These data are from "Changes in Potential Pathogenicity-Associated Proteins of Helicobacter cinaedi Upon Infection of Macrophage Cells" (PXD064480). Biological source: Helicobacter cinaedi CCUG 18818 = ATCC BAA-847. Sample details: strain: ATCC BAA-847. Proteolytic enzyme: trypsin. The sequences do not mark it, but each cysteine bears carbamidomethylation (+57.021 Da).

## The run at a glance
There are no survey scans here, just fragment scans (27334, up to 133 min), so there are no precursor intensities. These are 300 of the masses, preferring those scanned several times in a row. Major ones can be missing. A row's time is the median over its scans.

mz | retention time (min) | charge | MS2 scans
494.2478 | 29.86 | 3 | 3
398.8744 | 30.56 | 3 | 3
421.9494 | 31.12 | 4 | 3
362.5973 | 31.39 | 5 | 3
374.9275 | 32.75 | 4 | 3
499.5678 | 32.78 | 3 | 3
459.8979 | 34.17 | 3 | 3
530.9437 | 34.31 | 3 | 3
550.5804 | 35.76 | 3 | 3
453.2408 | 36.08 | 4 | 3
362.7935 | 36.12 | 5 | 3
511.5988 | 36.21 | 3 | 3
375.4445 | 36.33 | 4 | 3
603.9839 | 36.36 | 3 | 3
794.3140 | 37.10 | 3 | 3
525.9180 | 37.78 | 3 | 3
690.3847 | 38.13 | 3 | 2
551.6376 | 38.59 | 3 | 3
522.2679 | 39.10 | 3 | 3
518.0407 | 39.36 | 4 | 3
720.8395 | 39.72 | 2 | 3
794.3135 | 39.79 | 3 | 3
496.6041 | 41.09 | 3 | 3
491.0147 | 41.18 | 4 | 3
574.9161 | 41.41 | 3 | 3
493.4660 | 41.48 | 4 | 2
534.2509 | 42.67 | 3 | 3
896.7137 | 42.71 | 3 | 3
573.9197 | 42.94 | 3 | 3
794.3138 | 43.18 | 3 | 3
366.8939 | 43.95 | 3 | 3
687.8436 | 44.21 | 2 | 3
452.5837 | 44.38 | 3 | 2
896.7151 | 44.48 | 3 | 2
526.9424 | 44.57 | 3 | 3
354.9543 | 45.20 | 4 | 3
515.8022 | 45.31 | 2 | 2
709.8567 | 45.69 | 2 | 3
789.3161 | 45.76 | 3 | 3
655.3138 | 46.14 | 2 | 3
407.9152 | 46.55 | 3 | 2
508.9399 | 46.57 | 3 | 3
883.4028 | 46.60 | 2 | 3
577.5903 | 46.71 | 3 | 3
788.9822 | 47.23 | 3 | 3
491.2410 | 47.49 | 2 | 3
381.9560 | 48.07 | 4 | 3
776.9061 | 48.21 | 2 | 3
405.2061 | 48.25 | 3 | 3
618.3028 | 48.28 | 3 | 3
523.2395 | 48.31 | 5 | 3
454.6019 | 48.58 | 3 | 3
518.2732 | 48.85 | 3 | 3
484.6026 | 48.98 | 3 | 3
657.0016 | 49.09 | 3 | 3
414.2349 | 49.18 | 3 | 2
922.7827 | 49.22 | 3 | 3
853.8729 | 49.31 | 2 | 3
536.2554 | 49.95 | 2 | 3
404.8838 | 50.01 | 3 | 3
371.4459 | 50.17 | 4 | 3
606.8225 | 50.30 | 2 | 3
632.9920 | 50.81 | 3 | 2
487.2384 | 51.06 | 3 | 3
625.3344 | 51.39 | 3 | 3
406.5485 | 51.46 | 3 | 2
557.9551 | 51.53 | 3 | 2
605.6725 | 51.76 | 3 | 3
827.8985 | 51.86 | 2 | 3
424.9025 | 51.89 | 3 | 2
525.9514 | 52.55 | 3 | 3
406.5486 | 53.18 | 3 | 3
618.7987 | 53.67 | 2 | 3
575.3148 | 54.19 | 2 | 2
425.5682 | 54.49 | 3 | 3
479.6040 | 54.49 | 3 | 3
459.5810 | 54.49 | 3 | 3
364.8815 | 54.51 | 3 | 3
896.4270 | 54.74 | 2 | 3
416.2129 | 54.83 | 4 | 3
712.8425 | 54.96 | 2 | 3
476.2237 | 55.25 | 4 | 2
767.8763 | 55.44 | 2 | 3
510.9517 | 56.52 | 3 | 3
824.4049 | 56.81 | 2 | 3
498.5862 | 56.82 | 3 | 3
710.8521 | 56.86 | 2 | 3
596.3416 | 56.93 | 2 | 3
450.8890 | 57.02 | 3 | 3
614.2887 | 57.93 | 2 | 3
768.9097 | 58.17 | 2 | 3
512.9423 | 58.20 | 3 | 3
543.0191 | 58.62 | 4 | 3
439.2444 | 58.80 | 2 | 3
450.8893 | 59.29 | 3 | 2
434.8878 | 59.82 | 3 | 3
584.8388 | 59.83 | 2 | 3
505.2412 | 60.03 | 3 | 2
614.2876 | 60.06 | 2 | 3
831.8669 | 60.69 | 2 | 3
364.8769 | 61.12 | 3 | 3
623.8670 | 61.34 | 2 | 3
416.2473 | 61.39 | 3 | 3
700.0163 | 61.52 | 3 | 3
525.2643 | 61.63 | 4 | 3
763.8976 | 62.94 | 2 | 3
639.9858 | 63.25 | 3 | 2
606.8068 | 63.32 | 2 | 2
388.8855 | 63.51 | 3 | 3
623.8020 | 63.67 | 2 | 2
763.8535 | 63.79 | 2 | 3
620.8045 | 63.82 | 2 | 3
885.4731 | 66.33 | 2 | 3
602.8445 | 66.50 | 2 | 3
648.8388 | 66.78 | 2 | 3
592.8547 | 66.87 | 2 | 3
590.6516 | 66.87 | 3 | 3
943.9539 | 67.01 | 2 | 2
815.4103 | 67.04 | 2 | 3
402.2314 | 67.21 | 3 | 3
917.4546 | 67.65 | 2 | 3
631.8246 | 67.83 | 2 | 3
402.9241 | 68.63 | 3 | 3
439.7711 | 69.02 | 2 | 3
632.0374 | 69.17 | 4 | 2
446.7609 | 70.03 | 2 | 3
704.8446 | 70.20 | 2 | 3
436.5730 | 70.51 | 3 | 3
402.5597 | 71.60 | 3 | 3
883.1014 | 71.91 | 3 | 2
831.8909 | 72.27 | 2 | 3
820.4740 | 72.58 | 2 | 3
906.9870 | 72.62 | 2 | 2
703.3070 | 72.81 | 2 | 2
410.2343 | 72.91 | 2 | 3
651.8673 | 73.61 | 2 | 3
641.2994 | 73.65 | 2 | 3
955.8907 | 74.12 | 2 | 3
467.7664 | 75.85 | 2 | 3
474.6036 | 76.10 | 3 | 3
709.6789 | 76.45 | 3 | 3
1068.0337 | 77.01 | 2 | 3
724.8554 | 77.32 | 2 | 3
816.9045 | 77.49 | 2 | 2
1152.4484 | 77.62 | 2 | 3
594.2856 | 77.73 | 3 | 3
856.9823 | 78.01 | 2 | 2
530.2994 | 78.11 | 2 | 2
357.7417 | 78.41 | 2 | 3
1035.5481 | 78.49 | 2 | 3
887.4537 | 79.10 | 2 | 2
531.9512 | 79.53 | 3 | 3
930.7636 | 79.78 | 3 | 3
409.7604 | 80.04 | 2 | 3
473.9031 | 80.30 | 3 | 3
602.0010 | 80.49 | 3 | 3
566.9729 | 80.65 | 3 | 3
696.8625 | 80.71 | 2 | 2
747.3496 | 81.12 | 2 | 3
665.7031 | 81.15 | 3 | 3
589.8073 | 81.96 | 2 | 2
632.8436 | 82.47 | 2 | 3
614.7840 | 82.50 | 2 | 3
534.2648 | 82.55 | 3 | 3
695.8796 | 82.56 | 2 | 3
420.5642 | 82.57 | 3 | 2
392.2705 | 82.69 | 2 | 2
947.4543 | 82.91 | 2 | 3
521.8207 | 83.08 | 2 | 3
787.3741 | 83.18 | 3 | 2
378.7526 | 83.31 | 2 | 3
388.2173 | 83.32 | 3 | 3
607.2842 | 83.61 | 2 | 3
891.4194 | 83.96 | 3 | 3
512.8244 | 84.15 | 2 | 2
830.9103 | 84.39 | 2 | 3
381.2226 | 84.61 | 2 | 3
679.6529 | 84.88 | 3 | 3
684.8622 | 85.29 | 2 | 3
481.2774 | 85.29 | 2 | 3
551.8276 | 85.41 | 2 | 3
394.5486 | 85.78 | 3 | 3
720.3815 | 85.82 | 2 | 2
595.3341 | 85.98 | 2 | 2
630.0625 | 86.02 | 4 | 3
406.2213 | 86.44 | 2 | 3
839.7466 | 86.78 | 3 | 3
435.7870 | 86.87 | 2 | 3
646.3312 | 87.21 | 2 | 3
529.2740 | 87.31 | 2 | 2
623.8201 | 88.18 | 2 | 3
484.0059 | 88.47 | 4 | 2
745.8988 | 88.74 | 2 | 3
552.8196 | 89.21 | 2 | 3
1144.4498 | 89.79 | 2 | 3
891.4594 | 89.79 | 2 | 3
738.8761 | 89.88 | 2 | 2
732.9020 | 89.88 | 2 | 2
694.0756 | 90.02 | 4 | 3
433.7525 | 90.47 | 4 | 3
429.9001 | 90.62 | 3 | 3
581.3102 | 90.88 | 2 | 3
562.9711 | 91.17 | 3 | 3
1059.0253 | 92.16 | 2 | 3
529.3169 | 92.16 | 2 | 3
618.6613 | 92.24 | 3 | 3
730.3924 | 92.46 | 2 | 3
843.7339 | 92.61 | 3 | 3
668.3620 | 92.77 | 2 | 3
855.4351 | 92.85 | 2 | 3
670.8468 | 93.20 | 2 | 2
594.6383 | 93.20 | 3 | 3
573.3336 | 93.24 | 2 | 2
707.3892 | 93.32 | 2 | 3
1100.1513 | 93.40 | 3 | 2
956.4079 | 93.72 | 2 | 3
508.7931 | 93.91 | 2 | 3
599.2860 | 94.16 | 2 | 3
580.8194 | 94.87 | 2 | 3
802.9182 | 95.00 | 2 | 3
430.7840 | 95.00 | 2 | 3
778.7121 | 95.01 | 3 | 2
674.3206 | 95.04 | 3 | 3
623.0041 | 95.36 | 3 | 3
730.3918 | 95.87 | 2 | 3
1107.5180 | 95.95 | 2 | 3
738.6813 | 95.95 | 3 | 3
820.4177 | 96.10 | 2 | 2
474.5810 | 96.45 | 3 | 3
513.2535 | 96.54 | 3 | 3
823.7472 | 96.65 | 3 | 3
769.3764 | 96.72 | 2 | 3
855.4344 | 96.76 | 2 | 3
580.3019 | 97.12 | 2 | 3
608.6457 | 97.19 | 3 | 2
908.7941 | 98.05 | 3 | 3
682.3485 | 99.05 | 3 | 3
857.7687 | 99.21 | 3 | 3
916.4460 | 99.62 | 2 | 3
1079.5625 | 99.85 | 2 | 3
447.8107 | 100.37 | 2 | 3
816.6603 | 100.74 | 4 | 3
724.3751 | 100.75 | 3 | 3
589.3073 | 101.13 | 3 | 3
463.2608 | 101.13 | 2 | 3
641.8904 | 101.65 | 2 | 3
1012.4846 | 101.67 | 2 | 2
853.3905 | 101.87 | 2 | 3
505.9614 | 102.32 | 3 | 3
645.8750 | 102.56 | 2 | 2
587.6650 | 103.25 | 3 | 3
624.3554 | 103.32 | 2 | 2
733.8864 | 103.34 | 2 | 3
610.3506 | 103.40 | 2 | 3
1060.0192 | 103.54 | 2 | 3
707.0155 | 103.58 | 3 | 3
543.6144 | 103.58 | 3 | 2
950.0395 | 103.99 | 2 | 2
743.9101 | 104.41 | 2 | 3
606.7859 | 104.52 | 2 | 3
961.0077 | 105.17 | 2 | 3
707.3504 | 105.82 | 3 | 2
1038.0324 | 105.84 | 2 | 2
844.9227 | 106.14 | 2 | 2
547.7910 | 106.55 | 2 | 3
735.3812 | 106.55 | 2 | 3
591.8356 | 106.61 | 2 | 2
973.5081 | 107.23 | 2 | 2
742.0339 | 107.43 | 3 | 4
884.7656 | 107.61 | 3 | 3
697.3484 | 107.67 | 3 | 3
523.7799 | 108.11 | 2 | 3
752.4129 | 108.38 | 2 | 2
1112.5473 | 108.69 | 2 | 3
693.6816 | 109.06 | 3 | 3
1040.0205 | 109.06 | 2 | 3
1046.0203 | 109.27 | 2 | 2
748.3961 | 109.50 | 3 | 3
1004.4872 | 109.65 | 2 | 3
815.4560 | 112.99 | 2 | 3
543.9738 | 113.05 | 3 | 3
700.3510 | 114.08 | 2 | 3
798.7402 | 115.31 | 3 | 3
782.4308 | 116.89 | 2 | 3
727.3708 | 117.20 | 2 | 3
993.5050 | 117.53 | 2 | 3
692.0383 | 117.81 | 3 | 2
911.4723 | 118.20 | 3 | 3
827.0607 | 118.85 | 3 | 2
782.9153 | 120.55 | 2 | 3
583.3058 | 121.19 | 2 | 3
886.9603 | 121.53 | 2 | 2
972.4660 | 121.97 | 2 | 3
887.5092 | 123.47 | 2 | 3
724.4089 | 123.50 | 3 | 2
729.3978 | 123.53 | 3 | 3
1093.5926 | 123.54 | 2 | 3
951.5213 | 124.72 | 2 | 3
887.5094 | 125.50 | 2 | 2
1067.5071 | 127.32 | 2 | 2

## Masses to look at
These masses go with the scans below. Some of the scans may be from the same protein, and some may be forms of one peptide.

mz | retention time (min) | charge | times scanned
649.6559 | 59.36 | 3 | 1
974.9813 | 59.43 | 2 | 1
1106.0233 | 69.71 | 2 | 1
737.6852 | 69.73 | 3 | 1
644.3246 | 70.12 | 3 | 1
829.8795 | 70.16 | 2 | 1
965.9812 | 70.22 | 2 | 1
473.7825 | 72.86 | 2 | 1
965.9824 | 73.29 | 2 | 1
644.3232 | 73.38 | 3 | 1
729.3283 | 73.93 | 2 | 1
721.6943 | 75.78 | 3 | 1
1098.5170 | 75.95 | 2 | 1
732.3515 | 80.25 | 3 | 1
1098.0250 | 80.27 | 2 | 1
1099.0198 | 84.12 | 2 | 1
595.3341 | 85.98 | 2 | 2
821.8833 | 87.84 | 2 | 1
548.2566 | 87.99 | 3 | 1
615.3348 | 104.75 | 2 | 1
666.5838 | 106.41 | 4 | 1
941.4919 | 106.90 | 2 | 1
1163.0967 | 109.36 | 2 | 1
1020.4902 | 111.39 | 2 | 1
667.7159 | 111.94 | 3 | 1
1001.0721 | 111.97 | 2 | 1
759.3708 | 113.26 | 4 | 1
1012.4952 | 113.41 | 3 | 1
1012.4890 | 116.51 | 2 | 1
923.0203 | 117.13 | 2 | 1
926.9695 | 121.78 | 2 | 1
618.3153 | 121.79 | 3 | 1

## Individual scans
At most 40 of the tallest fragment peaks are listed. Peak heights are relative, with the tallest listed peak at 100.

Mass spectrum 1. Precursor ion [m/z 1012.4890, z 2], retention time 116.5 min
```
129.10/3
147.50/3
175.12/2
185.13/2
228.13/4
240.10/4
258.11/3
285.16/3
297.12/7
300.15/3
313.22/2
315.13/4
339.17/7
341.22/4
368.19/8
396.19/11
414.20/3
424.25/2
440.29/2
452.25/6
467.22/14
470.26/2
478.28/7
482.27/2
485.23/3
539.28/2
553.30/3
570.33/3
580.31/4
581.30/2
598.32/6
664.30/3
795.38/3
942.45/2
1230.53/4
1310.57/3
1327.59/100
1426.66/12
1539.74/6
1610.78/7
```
Putative peptide: EQGVALVPGCAFGMEGFVR
Probability correct: 0.99
Other contenders: none in contention
Source protein: Aminotransferase (aspC, A0AAI8QGV5)
Fragment annotation: 1327.59 -> y12; 467.22 -> b5-H2O; 1426.66 -> y13; 396.19 -> b4-H2O; 297.12 -> b3-H2O; 1610.78 -> y15; 478.28 -> y4; 1539.74 -> y14; 598.32 -> b6; 228.13 -> int GVA; 341.22 -> int GVAL; 240.10 -> b2-H2O; 580.31 -> b6-H2O; 315.13 -> b3; 1230.53 -> y11; 1310.57 -> y12-NH3; 285.16 -> int QGV; 570.33 -> a6; 485.23 -> b5; 258.11 -> b2; 795.38 -> y7; 414.20 -> b4; 664.30 -> y12++; 942.45 -> y8; 581.30 -> b6-NH3; 185.13 -> int AL; 175.12 -> y1

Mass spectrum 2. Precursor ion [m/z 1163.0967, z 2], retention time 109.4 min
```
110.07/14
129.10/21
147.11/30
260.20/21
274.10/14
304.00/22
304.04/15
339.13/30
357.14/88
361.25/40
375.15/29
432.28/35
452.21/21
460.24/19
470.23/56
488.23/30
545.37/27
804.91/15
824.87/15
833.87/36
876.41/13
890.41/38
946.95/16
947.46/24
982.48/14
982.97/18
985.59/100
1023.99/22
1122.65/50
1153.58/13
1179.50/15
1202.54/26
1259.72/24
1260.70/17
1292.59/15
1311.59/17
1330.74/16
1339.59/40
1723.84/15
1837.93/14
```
Putative peptide: no reliable match

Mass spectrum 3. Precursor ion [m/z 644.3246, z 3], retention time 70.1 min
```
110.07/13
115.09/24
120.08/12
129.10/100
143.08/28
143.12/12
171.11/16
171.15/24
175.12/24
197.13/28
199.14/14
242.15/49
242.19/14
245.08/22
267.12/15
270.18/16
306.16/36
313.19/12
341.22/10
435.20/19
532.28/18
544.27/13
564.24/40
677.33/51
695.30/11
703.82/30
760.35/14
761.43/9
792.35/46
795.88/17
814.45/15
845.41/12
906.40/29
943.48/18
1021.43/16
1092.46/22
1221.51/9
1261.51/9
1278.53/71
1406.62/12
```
Putative peptide: AAVVALKGEADNDIEEMR
Probability correct: 0.99
Other contenders: none in contention
Source protein: Aminotransferase (aspC, A0AAI8QGV5)
Fragment annotation: 1278.53 -> y11; 677.33 -> y5; 242.15 -> b3; 792.35 -> y6; 564.24 -> y4; 306.16 -> y2; 703.82 -> y12++; 906.40 -> y7; 143.08 -> b2; 171.15 -> int VV-CO; 175.12 -> y1; 115.09 -> a2; 1092.46 -> y9; 435.20 -> y3; 795.88 -> y14++; 270.18 -> int AVV; 171.11 -> int AV; 1021.43 -> y8; 199.14 -> int VV; 760.35 -> y13++; 242.19 -> int LK; 1406.62 -> y12; 845.41 -> y15++; 143.12 -> int AV-CO; 695.30 -> y12-NH3++; 341.22 -> b4; 1221.51 -> y10; 1261.51 -> y11-NH3

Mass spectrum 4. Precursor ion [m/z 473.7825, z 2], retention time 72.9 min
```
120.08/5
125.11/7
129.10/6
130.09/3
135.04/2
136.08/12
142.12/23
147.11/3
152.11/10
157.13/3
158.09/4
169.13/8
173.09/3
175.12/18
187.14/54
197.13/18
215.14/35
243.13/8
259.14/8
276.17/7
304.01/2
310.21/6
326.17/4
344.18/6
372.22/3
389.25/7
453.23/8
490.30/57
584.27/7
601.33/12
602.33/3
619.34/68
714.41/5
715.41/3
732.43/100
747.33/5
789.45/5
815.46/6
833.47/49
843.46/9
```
Putative peptide: TIITNGLSK
Probability correct: 0.60
Other contenders: TITINGLSK (prob. 0.15); other (prob. 0.25)
The peaks leave doubt about the order of one residue pair.
Fragment annotation, taking the likeliest candidate: 732.43 -> y7; 619.34 -> y6; 187.14 -> a2; 215.14 -> b2; 197.13 -> b2-H2O; 601.33 -> y6-H2O; 310.21 -> b3-H2O; 129.10 -> y1-H2O; 714.41 -> y7-H2O; 715.41 -> y7-NH3; 147.11 -> y1; 130.09 -> y1-NH3

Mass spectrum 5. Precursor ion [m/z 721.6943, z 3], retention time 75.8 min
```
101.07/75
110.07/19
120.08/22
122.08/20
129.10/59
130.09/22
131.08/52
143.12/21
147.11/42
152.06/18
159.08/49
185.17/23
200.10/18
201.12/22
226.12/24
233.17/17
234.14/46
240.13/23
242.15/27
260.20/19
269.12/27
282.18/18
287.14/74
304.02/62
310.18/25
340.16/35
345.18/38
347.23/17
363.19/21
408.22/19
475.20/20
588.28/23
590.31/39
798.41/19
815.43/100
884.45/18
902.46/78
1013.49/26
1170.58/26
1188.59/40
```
Putative peptide: unidentified
Seems to contain ions of: SAQMGIGSLQGTQSPQNIESK/3 at m/z 721.02, with 147.11 -> y1; 159.08 -> b2; 234.14 -> y2; 287.14 -> b3; 363.19 -> y3; 475.20 -> b5; 588.28 -> b6; 590.31 -> y5; 815.43 -> y7; 902.46 -> y8; 1188.59 -> y11

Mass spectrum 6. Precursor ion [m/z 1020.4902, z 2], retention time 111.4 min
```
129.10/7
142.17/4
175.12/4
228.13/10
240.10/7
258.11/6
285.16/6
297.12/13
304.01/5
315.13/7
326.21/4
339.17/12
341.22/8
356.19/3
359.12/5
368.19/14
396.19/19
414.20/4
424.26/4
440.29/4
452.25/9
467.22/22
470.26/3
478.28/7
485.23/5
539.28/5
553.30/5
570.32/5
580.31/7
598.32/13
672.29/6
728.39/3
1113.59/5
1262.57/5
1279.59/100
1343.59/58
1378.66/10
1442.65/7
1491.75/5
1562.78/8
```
Compared with scan 1, the neutral mass is about 16.00 Da heavier. The peaks in common include scan 1's b2, b3, b4, b5, b6, y1 and y4. Moved by the same mass, divided by the ion's charge: scan 1's y12 to 1343.59, y12++ to 672.29, y13 to 1442.65.
Putative peptide: EQGVALVPGCAFGM(ox)EGFVR
Probability correct: 0.90
Other contenders: none in contention
Source protein: Aminotransferase (aspC, A0AAI8QGV5)
Fragment annotation: 1279.59 -> y12-CH4SO; 1343.59 -> y12; 467.22 -> b5-H2O; 396.19 -> b4-H2O; 297.12 -> b3-H2O; 598.32 -> b6; 1378.66 -> y13-CH4SO; 228.13 -> int GVA; 341.22 -> int GVAL; 1562.78 -> y15-CH4SO; 240.10 -> b2-H2O; 478.28 -> y4; 1442.65 -> y13; 580.31 -> b6-H2O; 315.13 -> b3; 285.16 -> int QGV; 672.29 -> y12++; 258.11 -> b2; 570.32 -> a6; 485.23 -> b5; 175.12 -> y1; 414.20 -> b4; 356.19 -> int QGVA

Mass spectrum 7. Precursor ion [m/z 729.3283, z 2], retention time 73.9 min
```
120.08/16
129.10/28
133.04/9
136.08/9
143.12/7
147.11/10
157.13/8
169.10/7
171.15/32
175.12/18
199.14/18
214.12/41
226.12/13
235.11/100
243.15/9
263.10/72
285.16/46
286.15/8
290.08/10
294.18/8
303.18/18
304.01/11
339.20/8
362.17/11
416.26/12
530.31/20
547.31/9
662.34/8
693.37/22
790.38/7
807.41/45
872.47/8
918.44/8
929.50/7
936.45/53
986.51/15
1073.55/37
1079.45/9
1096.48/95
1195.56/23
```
Putative peptide: DFVCENYNIQR
Probability correct: 0.99
Other contenders: none in contention
Source protein: Glycosyl transferase family 1 domain-containing protein (HCBAA847_0315, A0AAI8MKW3)
Fragment annotation: 235.11 -> a2; 1096.48 -> y8; 263.10 -> b2; 936.45 -> y7; 807.41 -> y6; 1195.56 -> y9; 693.37 -> y5; 530.31 -> y4; 175.12 -> y1; 303.18 -> y2; 120.08 -> imm F; 416.26 -> y3; 362.17 -> b3; 290.08 -> int CE; 1079.45 -> y8-NH3; 133.04 -> imm C(cam); 136.08 -> imm Y; 286.15 -> y2-NH3; 918.44 -> y7-H2O; 790.38 -> y6-NH3

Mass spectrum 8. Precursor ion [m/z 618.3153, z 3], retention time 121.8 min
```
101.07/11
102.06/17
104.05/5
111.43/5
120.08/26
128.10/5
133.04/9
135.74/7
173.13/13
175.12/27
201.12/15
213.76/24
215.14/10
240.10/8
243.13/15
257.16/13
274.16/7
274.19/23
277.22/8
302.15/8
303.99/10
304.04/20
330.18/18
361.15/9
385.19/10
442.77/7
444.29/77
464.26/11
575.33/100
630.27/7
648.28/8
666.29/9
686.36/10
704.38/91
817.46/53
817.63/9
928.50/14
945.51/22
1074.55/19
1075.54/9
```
Putative peptide: LSFACSLEQLEMGIVR
Probability correct: 0.99
Other contenders: none in contention
Source protein: Aminotransferase (aspC, A0AAI8QGV5)
Fragment annotation: 575.33 -> y5; 704.38 -> y6; 444.29 -> y4; 817.46 -> y7; 175.12 -> y1; 120.08 -> imm F; 274.19 -> y2; 1074.55 -> y9; 330.18 -> b3-H2O; 102.06 -> imm E; 201.12 -> b2; 243.13 -> int LE; 928.50 -> y8-NH3; 173.13 -> a2; 257.16 -> y2-NH3; 464.26 -> y8-H2O++; 101.07 -> imm Q; 215.14 -> int LE-CO; 686.36 -> y6-H2O; 666.29 -> b6; 133.04 -> imm C(cam); 361.15 -> int CSL; 302.15 -> int MGI; 648.28 -> b6-H2O; 104.05 -> imm M

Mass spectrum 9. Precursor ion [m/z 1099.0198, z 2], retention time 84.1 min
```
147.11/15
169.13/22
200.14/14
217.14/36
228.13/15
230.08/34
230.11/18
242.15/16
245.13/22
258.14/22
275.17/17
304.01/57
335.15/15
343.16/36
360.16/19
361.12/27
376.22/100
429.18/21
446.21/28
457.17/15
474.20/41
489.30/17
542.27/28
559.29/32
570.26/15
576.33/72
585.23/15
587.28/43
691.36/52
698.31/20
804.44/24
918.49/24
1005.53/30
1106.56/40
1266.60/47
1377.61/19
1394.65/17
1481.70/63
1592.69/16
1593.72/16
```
Putative peptide: LMDNLQSQCTSNIN(deam)SITQK isolated at M+1
Probability correct: 0.90
Other contenders: none in contention
Source protein: Aminotransferase (aspC, A0AAI8QGV5)
Fragment annotation: 376.22 -> y3; 576.33 -> y5; 1481.70 -> y13; 691.36 -> y6; 1266.60 -> y11; 587.28 -> b5; 474.20 -> b4; 1106.56 -> y10; 343.16 -> int DNL; 217.14 -> a2; 230.08 -> int DN; 559.29 -> a5; 1005.53 -> y9; 446.21 -> a4; 361.12 -> int MDN; 804.44 -> y7; 918.49 -> y8; 258.14 -> y2-NH3; 245.13 -> b2; 698.31 -> b6-NH3; 360.16 -> b3; 230.11 -> int TQ; 275.17 -> y2; 1394.65 -> y12; 489.30 -> y4; 242.15 -> int LQ; 457.17 -> b4-NH3; 147.11 -> y1; 570.26 -> b5-NH3; 228.13 -> int NL; 200.14 -> int NL-CO

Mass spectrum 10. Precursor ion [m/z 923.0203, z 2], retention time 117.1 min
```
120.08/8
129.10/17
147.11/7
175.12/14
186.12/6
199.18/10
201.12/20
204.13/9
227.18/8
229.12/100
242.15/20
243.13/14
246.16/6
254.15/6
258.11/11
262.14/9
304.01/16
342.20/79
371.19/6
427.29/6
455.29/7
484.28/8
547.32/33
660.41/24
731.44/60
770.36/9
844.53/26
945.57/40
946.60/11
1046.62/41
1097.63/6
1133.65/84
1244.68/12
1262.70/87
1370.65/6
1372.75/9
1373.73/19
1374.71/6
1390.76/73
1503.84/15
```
Putative peptide: VELLQESTTIAISTLAR
Probability correct: 0.99
Other contenders: none in contention
Source protein: Aminotransferase (aspC, A0AAI8QGV5)
Fragment annotation: 229.12 -> b2; 1262.70 -> y12; 1133.65 -> y11; 342.20 -> b3; 1390.76 -> y13; 731.44 -> y7; 1046.62 -> y10; 945.57 -> y9; 547.32 -> y5; 844.53 -> y8; 660.41 -> y6; 201.12 -> a2; 242.15 -> int LQ; 1373.73 -> y13-NH3; 1503.84 -> y14; 243.13 -> int EL; 175.12 -> y1; 1244.68 -> y12-H2O; 258.11 -> int QE; 199.18 -> int LL-CO; 1372.75 -> y13-H2O; 227.18 -> int LL; 484.28 -> int ELLQ; 455.29 -> b4; 427.29 -> a4; 371.19 -> int LQE; 246.16 -> y2

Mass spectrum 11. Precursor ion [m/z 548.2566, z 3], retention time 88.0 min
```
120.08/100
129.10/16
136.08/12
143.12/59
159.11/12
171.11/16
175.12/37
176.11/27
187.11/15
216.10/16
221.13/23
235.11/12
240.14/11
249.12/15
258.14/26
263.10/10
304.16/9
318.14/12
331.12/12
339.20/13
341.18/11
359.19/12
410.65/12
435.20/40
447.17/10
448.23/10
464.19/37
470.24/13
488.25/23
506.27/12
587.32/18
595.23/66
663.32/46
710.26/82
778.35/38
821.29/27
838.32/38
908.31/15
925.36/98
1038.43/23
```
Putative peptide: FTSVAVISQDMCER
Probability correct: 0.99
Other contenders: none in contention
Source protein: Aminotransferase (aspC, A0AAI8QGV5)
Fragment annotation: 120.08 -> imm F; 710.26 -> y5; 595.23 -> y4; 143.12 -> int VA-CO; 838.32 -> y6; 464.19 -> y3; 175.12 -> y1; 821.29 -> y6-NH3; 258.14 -> int SVA; 1038.43 -> y8; 221.13 -> a2; 488.25 -> b5-H2O; 587.32 -> b6-H2O; 171.11 -> int VA; 216.10 -> int SQ; 187.11 -> int SV; 249.12 -> b2; 506.27 -> b5; 318.14 -> b3-H2O; 410.65 -> y6-H2O++; 331.12 -> int SQD; 359.19 -> int TSVA; 159.11 -> int SV-CO; 240.14 -> int SVA-H2O; 447.17 -> y3-NH3; 304.16 -> y2

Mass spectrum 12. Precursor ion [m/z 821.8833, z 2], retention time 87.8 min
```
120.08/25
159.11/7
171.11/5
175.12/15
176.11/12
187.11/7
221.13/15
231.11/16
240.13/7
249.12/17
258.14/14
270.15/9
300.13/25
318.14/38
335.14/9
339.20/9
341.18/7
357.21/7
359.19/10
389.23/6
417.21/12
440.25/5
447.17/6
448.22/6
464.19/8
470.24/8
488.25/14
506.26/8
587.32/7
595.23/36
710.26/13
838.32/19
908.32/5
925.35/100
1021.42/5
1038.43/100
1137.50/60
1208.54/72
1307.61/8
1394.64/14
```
The same neutral mass as scan 11, in a different charge state and at about the same time. The peaks in common include scan 11's b2, b5, y1, y3, y4, y5, y6 and y8.
Putative peptide: FTSVAVISQDMCER
Probability correct: 0.99
Other contenders: none in contention
Source protein: Aminotransferase (aspC, A0AAI8QGV5)
Fragment annotation: 925.35 -> y7; 1038.43 -> y8; 1208.54 -> y10; 1137.50 -> y9; 318.14 -> b3-H2O; 595.23 -> y4; 120.08 -> imm F; 838.32 -> y6; 249.12 -> b2; 231.11 -> b2-H2O; 175.12 -> y1; 221.13 -> a2; 488.25 -> b5-H2O; 258.14 -> int SVA; 1394.64 -> y12; 710.26 -> y5; 417.21 -> b4-H2O; 359.19 -> int TSVA; 1307.61 -> y11; 506.26 -> b5; 464.19 -> y3; 587.32 -> b6-H2O; 187.11 -> int SV; 159.11 -> int SV-CO; 357.21 -> int SVAV; 240.13 -> int SVA-H2O; 447.17 -> y3-NH3; 171.11 -> int VA; 908.32 -> y7-NH3

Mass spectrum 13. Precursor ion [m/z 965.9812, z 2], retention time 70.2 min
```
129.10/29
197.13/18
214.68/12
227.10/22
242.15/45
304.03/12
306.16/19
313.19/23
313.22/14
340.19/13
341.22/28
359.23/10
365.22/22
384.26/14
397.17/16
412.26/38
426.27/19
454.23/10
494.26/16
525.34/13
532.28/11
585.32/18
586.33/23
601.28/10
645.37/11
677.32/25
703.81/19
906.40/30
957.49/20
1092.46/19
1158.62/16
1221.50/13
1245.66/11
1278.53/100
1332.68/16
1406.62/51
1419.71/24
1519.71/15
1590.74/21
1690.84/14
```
The same neutral mass as scan 3, at another charge and at about the same time. Shared peaks include that scan's y2, y5, y7, y9, y10, y11, y12 and y12++.
Putative peptide: AAVVALKGEADNDIEEMR
Probability correct: 0.99
Other contenders: none in contention
Source protein: Aminotransferase (aspC, A0AAI8QGV5)
Fragment annotation: 1278.53 -> y11; 1406.62 -> y12; 242.15 -> b3; 412.26 -> b5; 906.40 -> y7; 341.22 -> b4; 677.32 -> y5; 1590.74 -> y14; 306.16 -> y2; 1092.46 -> y9; 703.81 -> y12++; 1519.71 -> y13; 313.22 -> a4; 384.26 -> a5; 1221.50 -> y10; 525.34 -> b6
Likely also present: QLDGVSSSGGGGATIIAQGTR/2 at m/z 966.49, with 532.28 -> y5; 645.37 -> y6; 1158.62 -> y13; 1332.68 -> y15; 1419.71 -> y16; 1690.84 -> y19

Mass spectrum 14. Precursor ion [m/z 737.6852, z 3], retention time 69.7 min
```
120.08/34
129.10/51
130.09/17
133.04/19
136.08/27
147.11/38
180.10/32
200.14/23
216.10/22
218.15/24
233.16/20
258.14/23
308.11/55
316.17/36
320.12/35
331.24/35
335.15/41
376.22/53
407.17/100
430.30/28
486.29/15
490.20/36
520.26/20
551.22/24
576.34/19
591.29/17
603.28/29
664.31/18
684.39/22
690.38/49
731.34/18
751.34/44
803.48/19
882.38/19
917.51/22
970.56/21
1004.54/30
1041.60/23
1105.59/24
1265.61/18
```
Putative peptide: LM(ox)DNLQSQCTSNINSITQK
Probability correct: 0.99
Other contenders: none in contention
Source protein: Aminotransferase (aspC, A0AAI8QGV5)
Fragment annotation: 376.22 -> y3; 129.10 -> y1-H2O; 690.38 -> y6; 147.11 -> y1; 490.20 -> b4; 180.10 -> y3-NH3++; 1004.54 -> y9; 603.28 -> b5; 1105.59 -> y10; 258.14 -> y2-NH3; 917.51 -> y8; 133.04 -> imm C(cam); 576.34 -> y5; 1265.61 -> y11; 731.34 -> b6; 130.09 -> y1-NH3

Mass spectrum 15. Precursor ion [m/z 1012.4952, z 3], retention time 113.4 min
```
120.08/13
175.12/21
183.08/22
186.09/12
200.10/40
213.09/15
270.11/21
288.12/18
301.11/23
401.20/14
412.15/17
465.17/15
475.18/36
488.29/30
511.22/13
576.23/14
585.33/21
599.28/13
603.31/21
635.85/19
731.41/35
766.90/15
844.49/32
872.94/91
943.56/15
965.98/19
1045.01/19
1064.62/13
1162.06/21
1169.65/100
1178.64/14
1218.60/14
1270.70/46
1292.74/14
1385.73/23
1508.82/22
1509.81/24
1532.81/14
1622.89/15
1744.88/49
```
Putative peptide: AQGQDVLSFSAGEPDFDTPEVIKDEAIR isolated at M+1
Probability correct: 0.99
Other contenders: none in contention
Source protein: Aminotransferase (aspC, A0AAI8QGV5)
Fragment annotation: 1169.65 -> y10; 872.94 -> y15++; 1744.88 -> y15; 1270.70 -> y11; 200.10 -> b2; 475.18 -> int PDFD; 731.41 -> y6; 844.49 -> y7; 488.29 -> y4; 301.11 -> int GQD; 1385.73 -> y12; 183.08 -> b2-NH3; 175.12 -> y1; 1162.06 -> y21++; 603.31 -> y5; 585.33 -> y10++; 635.85 -> y11++; 1045.01 -> y19++; 965.98 -> y17++; 766.90 -> y13++; 213.09 -> int PD; 943.56 -> y8; 1532.81 -> y13; 576.23 -> int PDFDT; 1218.60 -> y22++; 599.28 -> b6; 120.08 -> imm F; 186.09 -> int QG

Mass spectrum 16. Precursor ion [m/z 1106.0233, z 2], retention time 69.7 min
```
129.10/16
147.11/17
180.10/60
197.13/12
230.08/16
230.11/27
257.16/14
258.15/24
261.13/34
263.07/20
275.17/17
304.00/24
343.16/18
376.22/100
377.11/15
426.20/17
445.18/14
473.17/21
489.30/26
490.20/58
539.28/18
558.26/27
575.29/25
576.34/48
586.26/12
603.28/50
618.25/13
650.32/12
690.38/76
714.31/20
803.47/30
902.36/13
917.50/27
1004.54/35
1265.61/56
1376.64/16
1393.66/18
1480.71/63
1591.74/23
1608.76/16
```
The same neutral mass as scan 14, in a different charge state and at about the same time. Recurring here: scan 14's b5, y1, y3, y5, y6, y8, y9 and y11.
Putative peptide: LM(ox)DNLQSQCTSNINSITQK
Probability correct: 0.99
Other contenders: none in contention
Source protein: Aminotransferase (aspC, A0AAI8QGV5)
Fragment annotation: 376.22 -> y3; 690.38 -> y6; 1480.71 -> y13; 490.20 -> b4; 1265.61 -> y11; 603.28 -> b5; 576.34 -> y5; 1004.54 -> y9; 261.13 -> b2; 803.47 -> y7; 230.11 -> int TQ; 917.50 -> y8; 489.30 -> y4; 575.29 -> a5; 258.15 -> y2-NH3; 1591.74 -> y14-NH3; 473.17 -> b4-NH3; 714.31 -> b6-NH3; 263.07 -> int M(ox)D; 1393.66 -> y12; 343.16 -> int DNL; 539.28 -> b5-CH4SO; 275.17 -> y2; 426.20 -> b4-CH4SO; 147.11 -> y1; 230.08 -> int DN; 1376.64 -> y12-NH3; 129.10 -> y1-H2O; 1608.76 -> y14; 377.11 -> int M(ox)DN; 257.16 -> y2-H2O; 197.13 -> b2-CH4SO; 586.26 -> b5-NH3

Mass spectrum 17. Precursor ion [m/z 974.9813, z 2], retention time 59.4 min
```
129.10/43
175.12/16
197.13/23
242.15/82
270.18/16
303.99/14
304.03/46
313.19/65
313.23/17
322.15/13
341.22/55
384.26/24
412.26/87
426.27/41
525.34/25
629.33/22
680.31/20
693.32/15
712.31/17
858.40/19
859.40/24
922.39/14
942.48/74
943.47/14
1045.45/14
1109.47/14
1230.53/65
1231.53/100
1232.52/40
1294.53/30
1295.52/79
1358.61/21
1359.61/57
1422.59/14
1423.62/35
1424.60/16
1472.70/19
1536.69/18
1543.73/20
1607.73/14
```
Putative peptide: AAVVALKGEADN(deam)DIEEM(ox)R isolated at M+1
Probability correct: 0.75
Other contenders: AAVVALKGEADNDIEEM(ox)R isolated at M+2 (prob. 0.15)
A deamidated peptide is hard to tell from a heavier isotope of the unmodified one.
Source protein: Aminotransferase (aspC, A0AAI8QGV5)
Fragment annotation, taking the likeliest candidate: 412.26 -> b5; 242.15 -> b3; 341.22 -> b4; 525.34 -> b6; 384.26 -> a5; 629.33 -> y5-CH4SO; 1543.73 -> y14-CH4SO; 1472.70 -> y13-CH4SO; 1536.69 -> y13; 313.23 -> a4; 175.12 -> y1; 270.18 -> int AVV; 693.32 -> y5; 1045.45 -> y9-CH4SO; 1607.73 -> y14; 322.15 -> y2

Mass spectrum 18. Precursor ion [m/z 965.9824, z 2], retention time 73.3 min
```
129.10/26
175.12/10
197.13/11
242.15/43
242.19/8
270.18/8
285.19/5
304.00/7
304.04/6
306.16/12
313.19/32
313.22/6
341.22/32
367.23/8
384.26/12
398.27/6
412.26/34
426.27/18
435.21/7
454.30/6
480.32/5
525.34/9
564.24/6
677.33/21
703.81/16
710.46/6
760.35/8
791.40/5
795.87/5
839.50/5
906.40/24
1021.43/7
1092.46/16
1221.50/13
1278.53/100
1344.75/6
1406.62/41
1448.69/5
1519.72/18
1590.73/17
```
Same neutral mass as scan 3, at another charge, but 3 min later. Recurring here: that scan's y8, y9, y10, y11, y12, y12++, y13++ and y14++.
Putative peptide: AAVVALKGEADNDIEEMR
Probability correct: 0.99
Other contenders: none in contention
Source protein: Aminotransferase (aspC, A0AAI8QGV5)
Fragment annotation: 1278.53 -> y11; 242.15 -> b3; 1406.62 -> y12; 412.26 -> b5; 341.22 -> b4; 906.40 -> y7; 677.33 -> y5; 1519.72 -> y13; 1590.73 -> y14; 703.81 -> y12++; 1092.46 -> y9; 1221.50 -> y10; 384.26 -> a5; 306.16 -> y2; 175.12 -> y1; 525.34 -> b6; 760.35 -> y13++; 270.18 -> int AVV; 242.19 -> int LK; 435.21 -> y3; 1021.43 -> y8; 564.24 -> y4; 313.22 -> a4; 710.46 -> b8; 795.87 -> y14++; 839.50 -> b9

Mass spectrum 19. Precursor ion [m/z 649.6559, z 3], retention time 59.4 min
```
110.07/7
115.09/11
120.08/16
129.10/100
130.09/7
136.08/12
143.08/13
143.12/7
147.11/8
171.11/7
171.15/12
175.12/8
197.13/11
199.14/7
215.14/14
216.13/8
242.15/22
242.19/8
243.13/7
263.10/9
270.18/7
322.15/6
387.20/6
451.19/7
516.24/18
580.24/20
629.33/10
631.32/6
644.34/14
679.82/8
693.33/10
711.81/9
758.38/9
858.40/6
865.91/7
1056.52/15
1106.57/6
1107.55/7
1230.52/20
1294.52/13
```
Compared with scan 3, the neutral mass is about 15.99 Da heavier. Shared peaks include that scan's b2, b3 and y1. Moved by the same mass: scan 3's y2 to 322.15, y3 to 451.19, y4 to 580.24, y5 to 693.33, y11 to 1294.52.
Putative peptide: AAVVALKGEADNDIEEM(ox)R
Probability correct: 0.99
Other contenders: none in contention
Source protein: Aminotransferase (aspC, A0AAI8QGV5)
Fragment annotation: 242.15 -> b3; 580.24 -> y4; 1230.52 -> y11-CH4SO; 516.24 -> y4-CH4SO; 143.08 -> b2; 1294.52 -> y11; 115.09 -> a2; 693.33 -> y5; 629.33 -> y5-CH4SO; 711.81 -> y12++; 679.82 -> y12-CH4SO++; 175.12 -> y1; 270.18 -> int AVV; 451.19 -> y3; 387.20 -> y3-CH4SO; 322.15 -> y2; 858.40 -> y7-CH4SO

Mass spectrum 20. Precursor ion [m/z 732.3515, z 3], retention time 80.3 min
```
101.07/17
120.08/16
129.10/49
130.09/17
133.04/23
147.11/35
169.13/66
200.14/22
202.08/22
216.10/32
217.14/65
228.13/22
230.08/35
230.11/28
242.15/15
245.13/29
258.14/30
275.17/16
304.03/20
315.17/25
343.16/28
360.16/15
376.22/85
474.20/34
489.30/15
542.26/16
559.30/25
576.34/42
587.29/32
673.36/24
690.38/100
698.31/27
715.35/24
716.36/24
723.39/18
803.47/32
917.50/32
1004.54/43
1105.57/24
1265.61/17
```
Compared with scan 16, this peptide measures about 16.00 Da lighter. Recurring here: that scan's y3, y4, y5, y6, y7, y8, y9 and y11. Shifted by that mass: that scan's b2 to 245.13, b4 to 474.20, b5 to 587.29.
Putative peptide: LMDNLQSQCTSNINSITQK
Probability correct: 0.99
Other contenders: none in contention
Source protein: Aminotransferase (aspC, A0AAI8QGV5)
Fragment annotation: 690.38 -> y6; 376.22 -> y3; 217.14 -> a2; 129.10 -> y1-H2O; 1004.54 -> y9; 576.34 -> y5; 230.08 -> int DN; 147.11 -> y1; 474.20 -> b4; 917.50 -> y8; 587.29 -> b5; 803.47 -> y7; 216.10 -> int QS; 258.14 -> y2-NH3; 245.13 -> b2; 343.16 -> int DNL; 230.11 -> int TQ; 698.31 -> b6-NH3; 315.17 -> int SNI; 673.36 -> y6-NH3; 715.35 -> b6; 1105.57 -> y10; 133.04 -> imm C(cam); 228.13 -> int NL; 200.14 -> int NL-CO; 202.08 -> int SN; 1265.61 -> y11; 130.09 -> y1-NH3; 101.07 -> imm Q; 275.17 -> y2; 489.30 -> y4; 360.16 -> b3; 242.15 -> int LQ

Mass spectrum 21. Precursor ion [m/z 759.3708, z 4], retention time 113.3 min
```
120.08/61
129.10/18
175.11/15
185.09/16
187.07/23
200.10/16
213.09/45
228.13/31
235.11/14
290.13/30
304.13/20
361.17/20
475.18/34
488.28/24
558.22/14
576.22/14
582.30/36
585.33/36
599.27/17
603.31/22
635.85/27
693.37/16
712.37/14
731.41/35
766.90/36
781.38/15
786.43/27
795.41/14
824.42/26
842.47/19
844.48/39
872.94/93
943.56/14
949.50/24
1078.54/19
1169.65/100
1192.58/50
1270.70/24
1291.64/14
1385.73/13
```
Putative peptide: AQGQDVLSFSAGEPDFDTPEVIKDEAIR
Probability correct: 0.99
Other contenders: none in contention
Source protein: Aminotransferase (aspC, A0AAI8QGV5)
Fragment annotation: 1169.65 -> y10; 872.94 -> y15++; 120.08 -> imm F; 213.09 -> int PD; 844.48 -> y7; 766.90 -> y13++; 585.33 -> y10++; 582.30 -> y15+++; 731.41 -> y6; 475.18 -> int PDFD; 635.85 -> y11++; 824.42 -> y14++; 1270.70 -> y11; 488.28 -> y4; 187.07 -> int GE; 603.31 -> y5; 599.27 -> b6; 200.10 -> b2; 185.09 -> int PD-CO; 693.37 -> y12++; 781.38 -> b8-H2O; 235.11 -> int SF; 943.56 -> y8; 712.37 -> b7; 1385.73 -> y12
Likely also present: GGIVNENDIAEFLK/2 at m/z 759.89, with 228.13 -> b3; 949.50 -> y8; 1078.54 -> y9; 1192.58 -> y10; 1291.64 -> y11

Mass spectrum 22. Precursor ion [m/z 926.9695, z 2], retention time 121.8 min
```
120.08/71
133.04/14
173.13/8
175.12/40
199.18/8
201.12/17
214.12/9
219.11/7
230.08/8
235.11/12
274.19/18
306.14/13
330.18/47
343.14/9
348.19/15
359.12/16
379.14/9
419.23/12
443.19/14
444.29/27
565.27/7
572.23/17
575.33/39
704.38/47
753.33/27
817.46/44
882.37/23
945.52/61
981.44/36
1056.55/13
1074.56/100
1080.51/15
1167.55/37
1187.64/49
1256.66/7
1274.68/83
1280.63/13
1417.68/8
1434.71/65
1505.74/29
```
The same neutral mass as scan 8, at another charge and at about the same time. Recurring here: scan 8's b2, y1, y2, y4, y5, y6, y7 and y9.
Putative peptide: LSFACSLEQLEMGIVR
Probability correct: 0.99
Other contenders: none in contention
Source protein: Aminotransferase (aspC, A0AAI8QGV5)
Fragment annotation: 1074.56 -> y9; 1274.68 -> y11; 120.08 -> imm F; 1434.71 -> y12; 945.52 -> y8; 1187.64 -> y10; 330.18 -> b3-H2O; 704.38 -> y6; 817.46 -> y7; 175.12 -> y1; 575.33 -> y5; 1505.74 -> y13; 444.29 -> y4; 274.19 -> y2; 201.12 -> b2; 348.19 -> b3; 133.04 -> imm C(cam); 306.14 -> int SFA; 1056.55 -> y9-H2O; 235.11 -> int SF; 419.23 -> b4; 379.14 -> int FAC; 1417.68 -> y12-NH3; 173.13 -> a2; 219.11 -> int FA; 1256.66 -> y11-H2O

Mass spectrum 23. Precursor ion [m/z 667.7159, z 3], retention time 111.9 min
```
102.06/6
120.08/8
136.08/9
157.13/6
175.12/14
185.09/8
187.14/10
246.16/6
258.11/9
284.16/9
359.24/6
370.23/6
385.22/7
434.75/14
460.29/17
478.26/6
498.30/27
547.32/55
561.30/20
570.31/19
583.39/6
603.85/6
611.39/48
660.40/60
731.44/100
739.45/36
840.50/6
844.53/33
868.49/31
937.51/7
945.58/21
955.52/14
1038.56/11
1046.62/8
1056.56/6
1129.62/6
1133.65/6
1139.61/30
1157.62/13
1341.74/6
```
Against scan 10, this peptide measures about 156.10 Da heavier. Shared peaks include that scan's y2, y5, y6, y7, y8, y9, y10 and y11. Moved by the same mass: scan 10's b2 to 385.22 (b3 here), b3 to 498.30 (b4 here), b4 to 611.39 (b5 here).
Putative peptide: RVELLQESTTIAISTLAR
Probability correct: 0.99
Other contenders: none in contention
Source protein: Aminotransferase (aspC, A0AAI8QGV5)
Fragment annotation: 731.44 -> y7; 660.40 -> y6; 547.32 -> y5; 611.39 -> b5; 739.45 -> b6; 844.53 -> y8; 868.49 -> b7; 1139.61 -> b10-H2O; 498.30 -> b4; 945.58 -> y9; 570.31 -> b10-H2O++; 460.29 -> y4; 434.75 -> b7++; 955.52 -> b8; 175.12 -> y1; 1157.62 -> b10; 1038.56 -> b9-H2O; 258.11 -> int QE; 1046.62 -> y10; 120.08 -> b2-NH3++; 937.51 -> b8-H2O; 385.22 -> b3; 359.24 -> y3; 478.26 -> b8++; 1056.56 -> b9; 1341.74 -> b12; 840.50 -> a7; 102.06 -> imm E; 583.39 -> a5; 370.23 -> b6++; 246.16 -> y2; 1133.65 -> y11; 1129.62 -> a10

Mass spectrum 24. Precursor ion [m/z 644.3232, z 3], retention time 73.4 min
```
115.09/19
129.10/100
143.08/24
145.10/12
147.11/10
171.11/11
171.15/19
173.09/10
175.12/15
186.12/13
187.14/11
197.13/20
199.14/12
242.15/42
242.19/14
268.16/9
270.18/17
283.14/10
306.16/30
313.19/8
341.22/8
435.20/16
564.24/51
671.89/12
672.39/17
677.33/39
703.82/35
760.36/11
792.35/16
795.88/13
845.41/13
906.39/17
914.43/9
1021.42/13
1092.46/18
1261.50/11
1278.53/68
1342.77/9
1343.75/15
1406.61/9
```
Same neutral mass as scan 13, at another charge, but 3 min later. The peaks in common include that scan's b3, b4, y2, y5, y7, y9, y11 and y12++.
Putative peptide: AAVVALKGEADNDIEEMR
Probability correct: 0.99
Other contenders: none in contention
Source protein: Aminotransferase (aspC, A0AAI8QGV5)
Fragment annotation: 1278.53 -> y11; 564.24 -> y4; 242.15 -> b3; 677.33 -> y5; 703.82 -> y12++; 306.16 -> y2; 143.08 -> b2; 115.09 -> a2; 171.15 -> int VV-CO; 1092.46 -> y9; 906.39 -> y7; 270.18 -> int AVV; 792.35 -> y6; 435.20 -> y3; 175.12 -> y1; 242.19 -> int LK; 186.12 -> int KG; 795.88 -> y14++; 845.41 -> y15++; 1021.42 -> y8; 199.14 -> int VV; 760.36 -> y13++; 171.11 -> int AV; 1261.50 -> y11-NH3; 341.22 -> b4

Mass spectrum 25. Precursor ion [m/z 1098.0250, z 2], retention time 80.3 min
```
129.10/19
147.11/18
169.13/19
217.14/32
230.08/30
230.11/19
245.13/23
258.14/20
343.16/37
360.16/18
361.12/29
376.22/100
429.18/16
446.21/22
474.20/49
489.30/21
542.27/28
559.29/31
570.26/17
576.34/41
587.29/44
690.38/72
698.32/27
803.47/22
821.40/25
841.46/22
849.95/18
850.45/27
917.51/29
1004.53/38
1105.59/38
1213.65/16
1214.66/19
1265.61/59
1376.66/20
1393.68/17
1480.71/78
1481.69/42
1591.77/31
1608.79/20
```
The same neutral mass as scan 20, in a different charge state and at about the same time. Shared peaks include scan 20's y4, y5, y6, y7, y8, y9, y10 and y11.
Putative peptide: LMDNLQSQCTSNINSITQK
Probability correct: 0.99
Other contenders: none in contention
Source protein: Aminotransferase (aspC, A0AAI8QGV5)
Fragment annotation: 376.22 -> y3; 1480.71 -> y13; 690.38 -> y6; 1265.61 -> y11; 474.20 -> b4; 587.29 -> b5; 576.34 -> y5; 1004.53 -> y9; 1105.59 -> y10; 343.16 -> int DNL; 217.14 -> a2; 559.29 -> a5; 230.08 -> int DN; 361.12 -> int MDN; 917.51 -> y8; 698.32 -> b6-NH3; 245.13 -> b2; 803.47 -> y7; 446.21 -> a4; 489.30 -> y4; 258.14 -> y2-NH3; 1376.66 -> y12-NH3; 129.10 -> y1-H2O; 230.11 -> int TQ; 360.16 -> b3; 147.11 -> y1; 570.26 -> b5-NH3; 1393.68 -> y12

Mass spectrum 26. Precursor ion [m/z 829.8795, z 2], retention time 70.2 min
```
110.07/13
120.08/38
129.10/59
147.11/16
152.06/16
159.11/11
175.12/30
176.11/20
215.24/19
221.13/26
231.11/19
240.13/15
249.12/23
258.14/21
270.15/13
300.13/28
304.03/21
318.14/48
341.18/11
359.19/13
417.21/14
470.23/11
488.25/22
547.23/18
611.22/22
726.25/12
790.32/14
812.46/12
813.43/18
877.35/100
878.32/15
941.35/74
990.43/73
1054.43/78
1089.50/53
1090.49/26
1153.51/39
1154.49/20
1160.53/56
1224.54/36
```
Relative to scan 12, this peptide measures about 15.99 Da heavier. The peaks in common include that scan's b2 and y1. Moved by the same mass: that scan's y4 to 611.22, y7 to 941.35, y8 to 1054.43, y9 to 1153.51, y10 to 1224.54.
Putative peptide: FTSVAVISQDM(ox)CER
Probability correct: 0.99
Other contenders: none in contention
Source protein: Aminotransferase (aspC, A0AAI8QGV5)
Fragment annotation: 877.35 -> y7-CH4SO; 1054.43 -> y8; 941.35 -> y7; 990.43 -> y8-CH4SO; 1089.50 -> y9-CH4SO; 318.14 -> b3-H2O; 1153.51 -> y9; 120.08 -> imm F; 1224.54 -> y10; 175.12 -> y1; 221.13 -> a2; 249.12 -> b2; 611.22 -> y4; 488.25 -> b5-H2O; 258.14 -> int SVA; 231.11 -> b2-H2O; 547.23 -> y4-CH4SO; 240.13 -> int SVA-H2O; 790.32 -> y6-CH4SO; 417.21 -> b4-H2O; 359.19 -> int TSVA

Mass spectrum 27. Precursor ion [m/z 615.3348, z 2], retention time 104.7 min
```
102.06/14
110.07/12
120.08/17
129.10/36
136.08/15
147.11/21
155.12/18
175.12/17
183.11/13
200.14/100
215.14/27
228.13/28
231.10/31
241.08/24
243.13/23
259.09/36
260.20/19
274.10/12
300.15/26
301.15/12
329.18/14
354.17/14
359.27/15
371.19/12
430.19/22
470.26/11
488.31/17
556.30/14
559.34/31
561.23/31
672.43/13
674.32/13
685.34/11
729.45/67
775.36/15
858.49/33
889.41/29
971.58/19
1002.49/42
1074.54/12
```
Putative peptide: EELEGLAEVLK
Probability correct: 0.99
Other contenders: none in contention
Source protein: Aminotransferase (aspC, A0AAI8QGV5)
Fragment annotation: 729.45 -> y7; 129.10 -> y1-H2O; 259.09 -> b2; 858.49 -> y8; 231.10 -> a2; 559.34 -> y5; 300.15 -> int LEG; 241.08 -> b2-H2O; 147.11 -> y1; 971.58 -> y9; 260.20 -> y2; 488.31 -> y4; 359.27 -> y3; 354.17 -> b3-H2O; 102.06 -> a1; 672.43 -> y6; 371.19 -> int EGLA

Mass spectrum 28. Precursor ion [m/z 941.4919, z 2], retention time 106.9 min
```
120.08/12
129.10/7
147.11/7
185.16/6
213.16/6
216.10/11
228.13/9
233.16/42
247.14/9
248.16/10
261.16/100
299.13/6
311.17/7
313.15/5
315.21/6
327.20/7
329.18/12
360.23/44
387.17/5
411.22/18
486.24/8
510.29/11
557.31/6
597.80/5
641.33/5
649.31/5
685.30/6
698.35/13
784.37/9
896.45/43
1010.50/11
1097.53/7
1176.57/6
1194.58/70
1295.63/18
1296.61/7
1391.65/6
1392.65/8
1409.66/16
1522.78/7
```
Putative peptide: IFVLNTPSNPTGMVYTK
Probability correct: 0.99
Other contenders: none in contention
Source protein: Aminotransferase (aspC, A0AAI8QGV5)
Fragment annotation: 261.16 -> b2; 1194.58 -> y11; 360.23 -> b3; 896.45 -> y8; 233.16 -> a2; 411.22 -> y3; 1295.63 -> y12; 1409.66 -> y13; 698.35 -> y6; 120.08 -> imm F; 329.18 -> int LNT; 510.29 -> y4; 216.10 -> int NT; 1010.50 -> y9; 248.16 -> y2; 247.14 -> int FV; 228.13 -> int LN; 486.24 -> int PTGMV; 1392.65 -> y13-NH3; 311.17 -> int LNT-H2O; 129.10 -> y1-H2O; 1097.53 -> y10; 327.20 -> int VLN; 147.11 -> y1; 1391.65 -> y13-H2O; 299.13 -> int PSN; 185.16 -> int VL-CO; 1176.57 -> y11-H2O; 213.16 -> int VL; 597.80 -> y11++; 641.33 -> y5; 387.17 -> int PTGM

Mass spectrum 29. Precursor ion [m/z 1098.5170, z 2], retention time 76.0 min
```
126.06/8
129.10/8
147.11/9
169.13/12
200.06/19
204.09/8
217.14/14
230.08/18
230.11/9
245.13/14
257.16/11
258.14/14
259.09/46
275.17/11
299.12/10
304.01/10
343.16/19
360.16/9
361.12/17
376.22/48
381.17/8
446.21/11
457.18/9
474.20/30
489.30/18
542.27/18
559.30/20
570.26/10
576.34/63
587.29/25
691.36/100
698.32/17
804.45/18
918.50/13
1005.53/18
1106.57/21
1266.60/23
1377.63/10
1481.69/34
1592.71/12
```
Relative to scan 25, this peptide measures about 0.98 Da heavier. The peaks in common include scan 25's b2, b3, b4, b5, y1, y3, y4 and y5. Shifted by that mass: scan 25's y6 to 691.36, y7 to 804.45, y8 to 918.50, y9 to 1005.53, y10 to 1106.57.
Putative peptide: LMDNLQSQCTSNIN(deam)SITQK
Probability correct: 0.99
Other contenders: none in contention
Source protein: Aminotransferase (aspC, A0AAI8QGV5)
Fragment annotation: 691.36 -> y6; 576.34 -> y5; 376.22 -> y3; 1481.69 -> y13; 474.20 -> b4; 587.29 -> b5; 1266.60 -> y11; 1106.57 -> y10; 559.30 -> a5; 343.16 -> int DNL; 489.30 -> y4; 1005.53 -> y9; 804.45 -> y7; 230.08 -> int DN; 698.32 -> b6-NH3; 361.12 -> int MDN; 217.14 -> a2; 245.13 -> b2; 258.14 -> y2-NH3; 918.50 -> y8; 1592.71 -> y14-NH3; 275.17 -> y2; 257.16 -> y2-H2O; 446.21 -> a4; 1377.63 -> y12-NH3; 570.26 -> b5-NH3; 230.11 -> int TQ; 457.18 -> b4-NH3; 360.16 -> b3; 147.11 -> y1; 129.10 -> y1-H2O

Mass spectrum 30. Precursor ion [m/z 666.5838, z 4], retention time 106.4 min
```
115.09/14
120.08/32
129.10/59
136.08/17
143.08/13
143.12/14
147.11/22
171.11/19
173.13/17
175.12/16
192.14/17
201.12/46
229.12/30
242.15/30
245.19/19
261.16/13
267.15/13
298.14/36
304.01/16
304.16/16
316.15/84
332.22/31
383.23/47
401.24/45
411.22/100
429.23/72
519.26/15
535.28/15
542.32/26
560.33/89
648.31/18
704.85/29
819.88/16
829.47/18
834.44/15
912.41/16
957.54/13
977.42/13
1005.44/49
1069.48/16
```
Putative peptide: AAVVALKGEADNDIEEMRVAFEER isolated at M+1
Probability correct: 0.90
Other contenders: none in contention
Source protein: Aminotransferase (aspC, A0AAI8QGV5)
Fragment annotation: 1005.44 -> y17++; 120.08 -> imm F; 242.15 -> b3; 704.85 -> y11++; 648.31 -> y10++; 175.12 -> y1; 1069.48 -> y18++; 912.41 -> y15++; 304.16 -> y2; 519.26 -> y8++; 115.09 -> a2; 143.08 -> b2

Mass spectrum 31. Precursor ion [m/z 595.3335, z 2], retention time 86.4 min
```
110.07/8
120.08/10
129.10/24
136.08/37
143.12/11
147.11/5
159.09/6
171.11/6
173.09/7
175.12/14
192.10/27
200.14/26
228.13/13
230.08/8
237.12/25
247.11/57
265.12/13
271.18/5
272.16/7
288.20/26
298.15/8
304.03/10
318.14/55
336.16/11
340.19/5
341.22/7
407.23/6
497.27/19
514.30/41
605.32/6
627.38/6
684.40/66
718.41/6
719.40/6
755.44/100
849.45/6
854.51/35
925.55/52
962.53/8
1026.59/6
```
Putative peptide: YTAVAGIPELR
Probability correct: 0.99
Other contenders: none in contention
Source protein: Aminotransferase (aspC, A0AAI8QGV5)
Fragment annotation: 755.44 -> y7; 684.40 -> y6; 247.11 -> b2-H2O; 318.14 -> b3-H2O; 925.55 -> y9; 514.30 -> y4; 136.08 -> imm Y; 854.51 -> y8; 288.20 -> y2; 237.12 -> a2; 497.27 -> y4-NH3; 175.12 -> y1; 265.12 -> b2; 228.13 -> int VAG; 143.12 -> int AV-CO; 336.16 -> b3; 272.16 -> int TAV; 341.22 -> int VAGI; 173.09 -> int TA; 627.38 -> y5; 171.11 -> int AV; 1026.59 -> y10; 271.18 -> y2-NH3; 340.19 -> int IPE

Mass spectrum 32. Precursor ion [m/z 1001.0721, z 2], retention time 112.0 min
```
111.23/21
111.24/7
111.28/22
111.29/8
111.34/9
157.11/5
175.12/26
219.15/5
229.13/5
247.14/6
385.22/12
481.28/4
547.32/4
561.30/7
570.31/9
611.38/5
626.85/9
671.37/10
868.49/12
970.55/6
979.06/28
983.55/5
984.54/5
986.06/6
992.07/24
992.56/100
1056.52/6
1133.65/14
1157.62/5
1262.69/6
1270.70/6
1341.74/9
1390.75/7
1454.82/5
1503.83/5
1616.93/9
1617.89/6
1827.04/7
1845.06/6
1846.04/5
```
Same neutral mass as scan 23, at another charge and at about the same time. Shared peaks include scan 23's b3, b5, b7, b10, b12, y1, y5 and y11.
Putative peptide: RVELLQESTTIAISTLAR
Probability correct: 0.99
Other contenders: none in contention
Source protein: Aminotransferase (aspC, A0AAI8QGV5)
Fragment annotation: 992.56 -> p-NH3++; 175.12 -> y1; 992.07 -> p-H2O++; 1133.65 -> y11; 385.22 -> b3; 868.49 -> b7; 671.37 -> b12++; 570.31 -> b10-H2O++; 1616.93 -> y15; 1341.74 -> b12; 626.85 -> b11-H2O++; 1827.04 -> b17; 1390.75 -> y13; 1262.69 -> y12; 1270.70 -> b11; 157.11 -> y1-H2O; 1157.62 -> b10; 1454.82 -> b13; 1503.83 -> y14; 611.38 -> b5; 229.13 -> y2-NH3; 547.32 -> y5; 481.28 -> b4-NH3

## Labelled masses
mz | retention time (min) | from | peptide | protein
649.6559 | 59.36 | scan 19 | AAVVALKGEADNDIEEM(ox)R | aspC
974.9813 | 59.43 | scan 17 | AAVVALKGEADN(deam)DIEEM(ox)R isolated at M+1 (uncertain) | aspC
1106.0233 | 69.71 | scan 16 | LM(ox)DNLQSQCTSNINSITQK | aspC
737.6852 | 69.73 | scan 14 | LM(ox)DNLQSQCTSNINSITQK | aspC
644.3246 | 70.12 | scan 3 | AAVVALKGEADNDIEEMR | aspC
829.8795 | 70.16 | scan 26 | FTSVAVISQDM(ox)CER | aspC
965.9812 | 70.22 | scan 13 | AAVVALKGEADNDIEEMR | aspC
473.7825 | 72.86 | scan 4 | TIITNGLSK (uncertain) | -
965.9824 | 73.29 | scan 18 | AAVVALKGEADNDIEEMR | aspC
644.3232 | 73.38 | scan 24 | AAVVALKGEADNDIEEMR | aspC
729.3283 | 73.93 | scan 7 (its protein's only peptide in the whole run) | DFVCENYNIQR | Glycosyl transferase family 1 domain-containing protein (A0AAI8MKW3) (rests on one peptide)
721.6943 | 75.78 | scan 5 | unlabelled | -
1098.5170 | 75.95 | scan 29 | LMDNLQSQCTSNIN(deam)SITQK | aspC
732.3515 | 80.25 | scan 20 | LMDNLQSQCTSNINSITQK | aspC
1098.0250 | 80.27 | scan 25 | LMDNLQSQCTSNINSITQK | aspC
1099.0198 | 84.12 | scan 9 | LMDNLQSQCTSNIN(deam)SITQK isolated at M+1 | aspC
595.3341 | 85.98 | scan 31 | YTAVAGIPELR | aspC
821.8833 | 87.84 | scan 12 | FTSVAVISQDMCER | aspC
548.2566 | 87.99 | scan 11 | FTSVAVISQDMCER | aspC
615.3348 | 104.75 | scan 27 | EELEGLAEVLK | aspC
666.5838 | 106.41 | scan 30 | AAVVALKGEADNDIEEMRVAFEER isolated at M+1 | aspC
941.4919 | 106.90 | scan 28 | IFVLNTPSNPTGMVYTK | aspC
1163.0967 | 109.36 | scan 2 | unlabelled | -
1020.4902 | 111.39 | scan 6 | EQGVALVPGCAFGM(ox)EGFVR | aspC
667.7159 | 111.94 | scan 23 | RVELLQESTTIAISTLAR | aspC
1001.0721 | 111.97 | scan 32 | RVELLQESTTIAISTLAR | aspC
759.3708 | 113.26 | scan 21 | AQGQDVLSFSAGEPDFDTPEVIKDEAIR | aspC
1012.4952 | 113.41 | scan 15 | AQGQDVLSFSAGEPDFDTPEVIKDEAIR isolated at M+1 | aspC
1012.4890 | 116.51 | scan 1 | EQGVALVPGCAFGMEGFVR | aspC
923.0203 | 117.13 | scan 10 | VELLQESTTIAISTLAR | aspC
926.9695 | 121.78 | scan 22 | LSFACSLEQLEMGIVR | aspC
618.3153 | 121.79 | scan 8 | LSFACSLEQLEMGIVR | aspC

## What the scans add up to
- Scans 1, 3, 6, 8, 9, 10, 11, 12, 13, 14, 15, 16, 17, 18, 19, 20, 21, 22, 23, 24, 25, 26, 27, 28, 29, 30, 31 and 32: 12 peptides of Aminotransferase (aspC, A0AAI8QGV5). These scans cover residues 9-26, 30-57, 66-76, 169-196, 217-230, 261-303 and 352-386 of its 395 residues.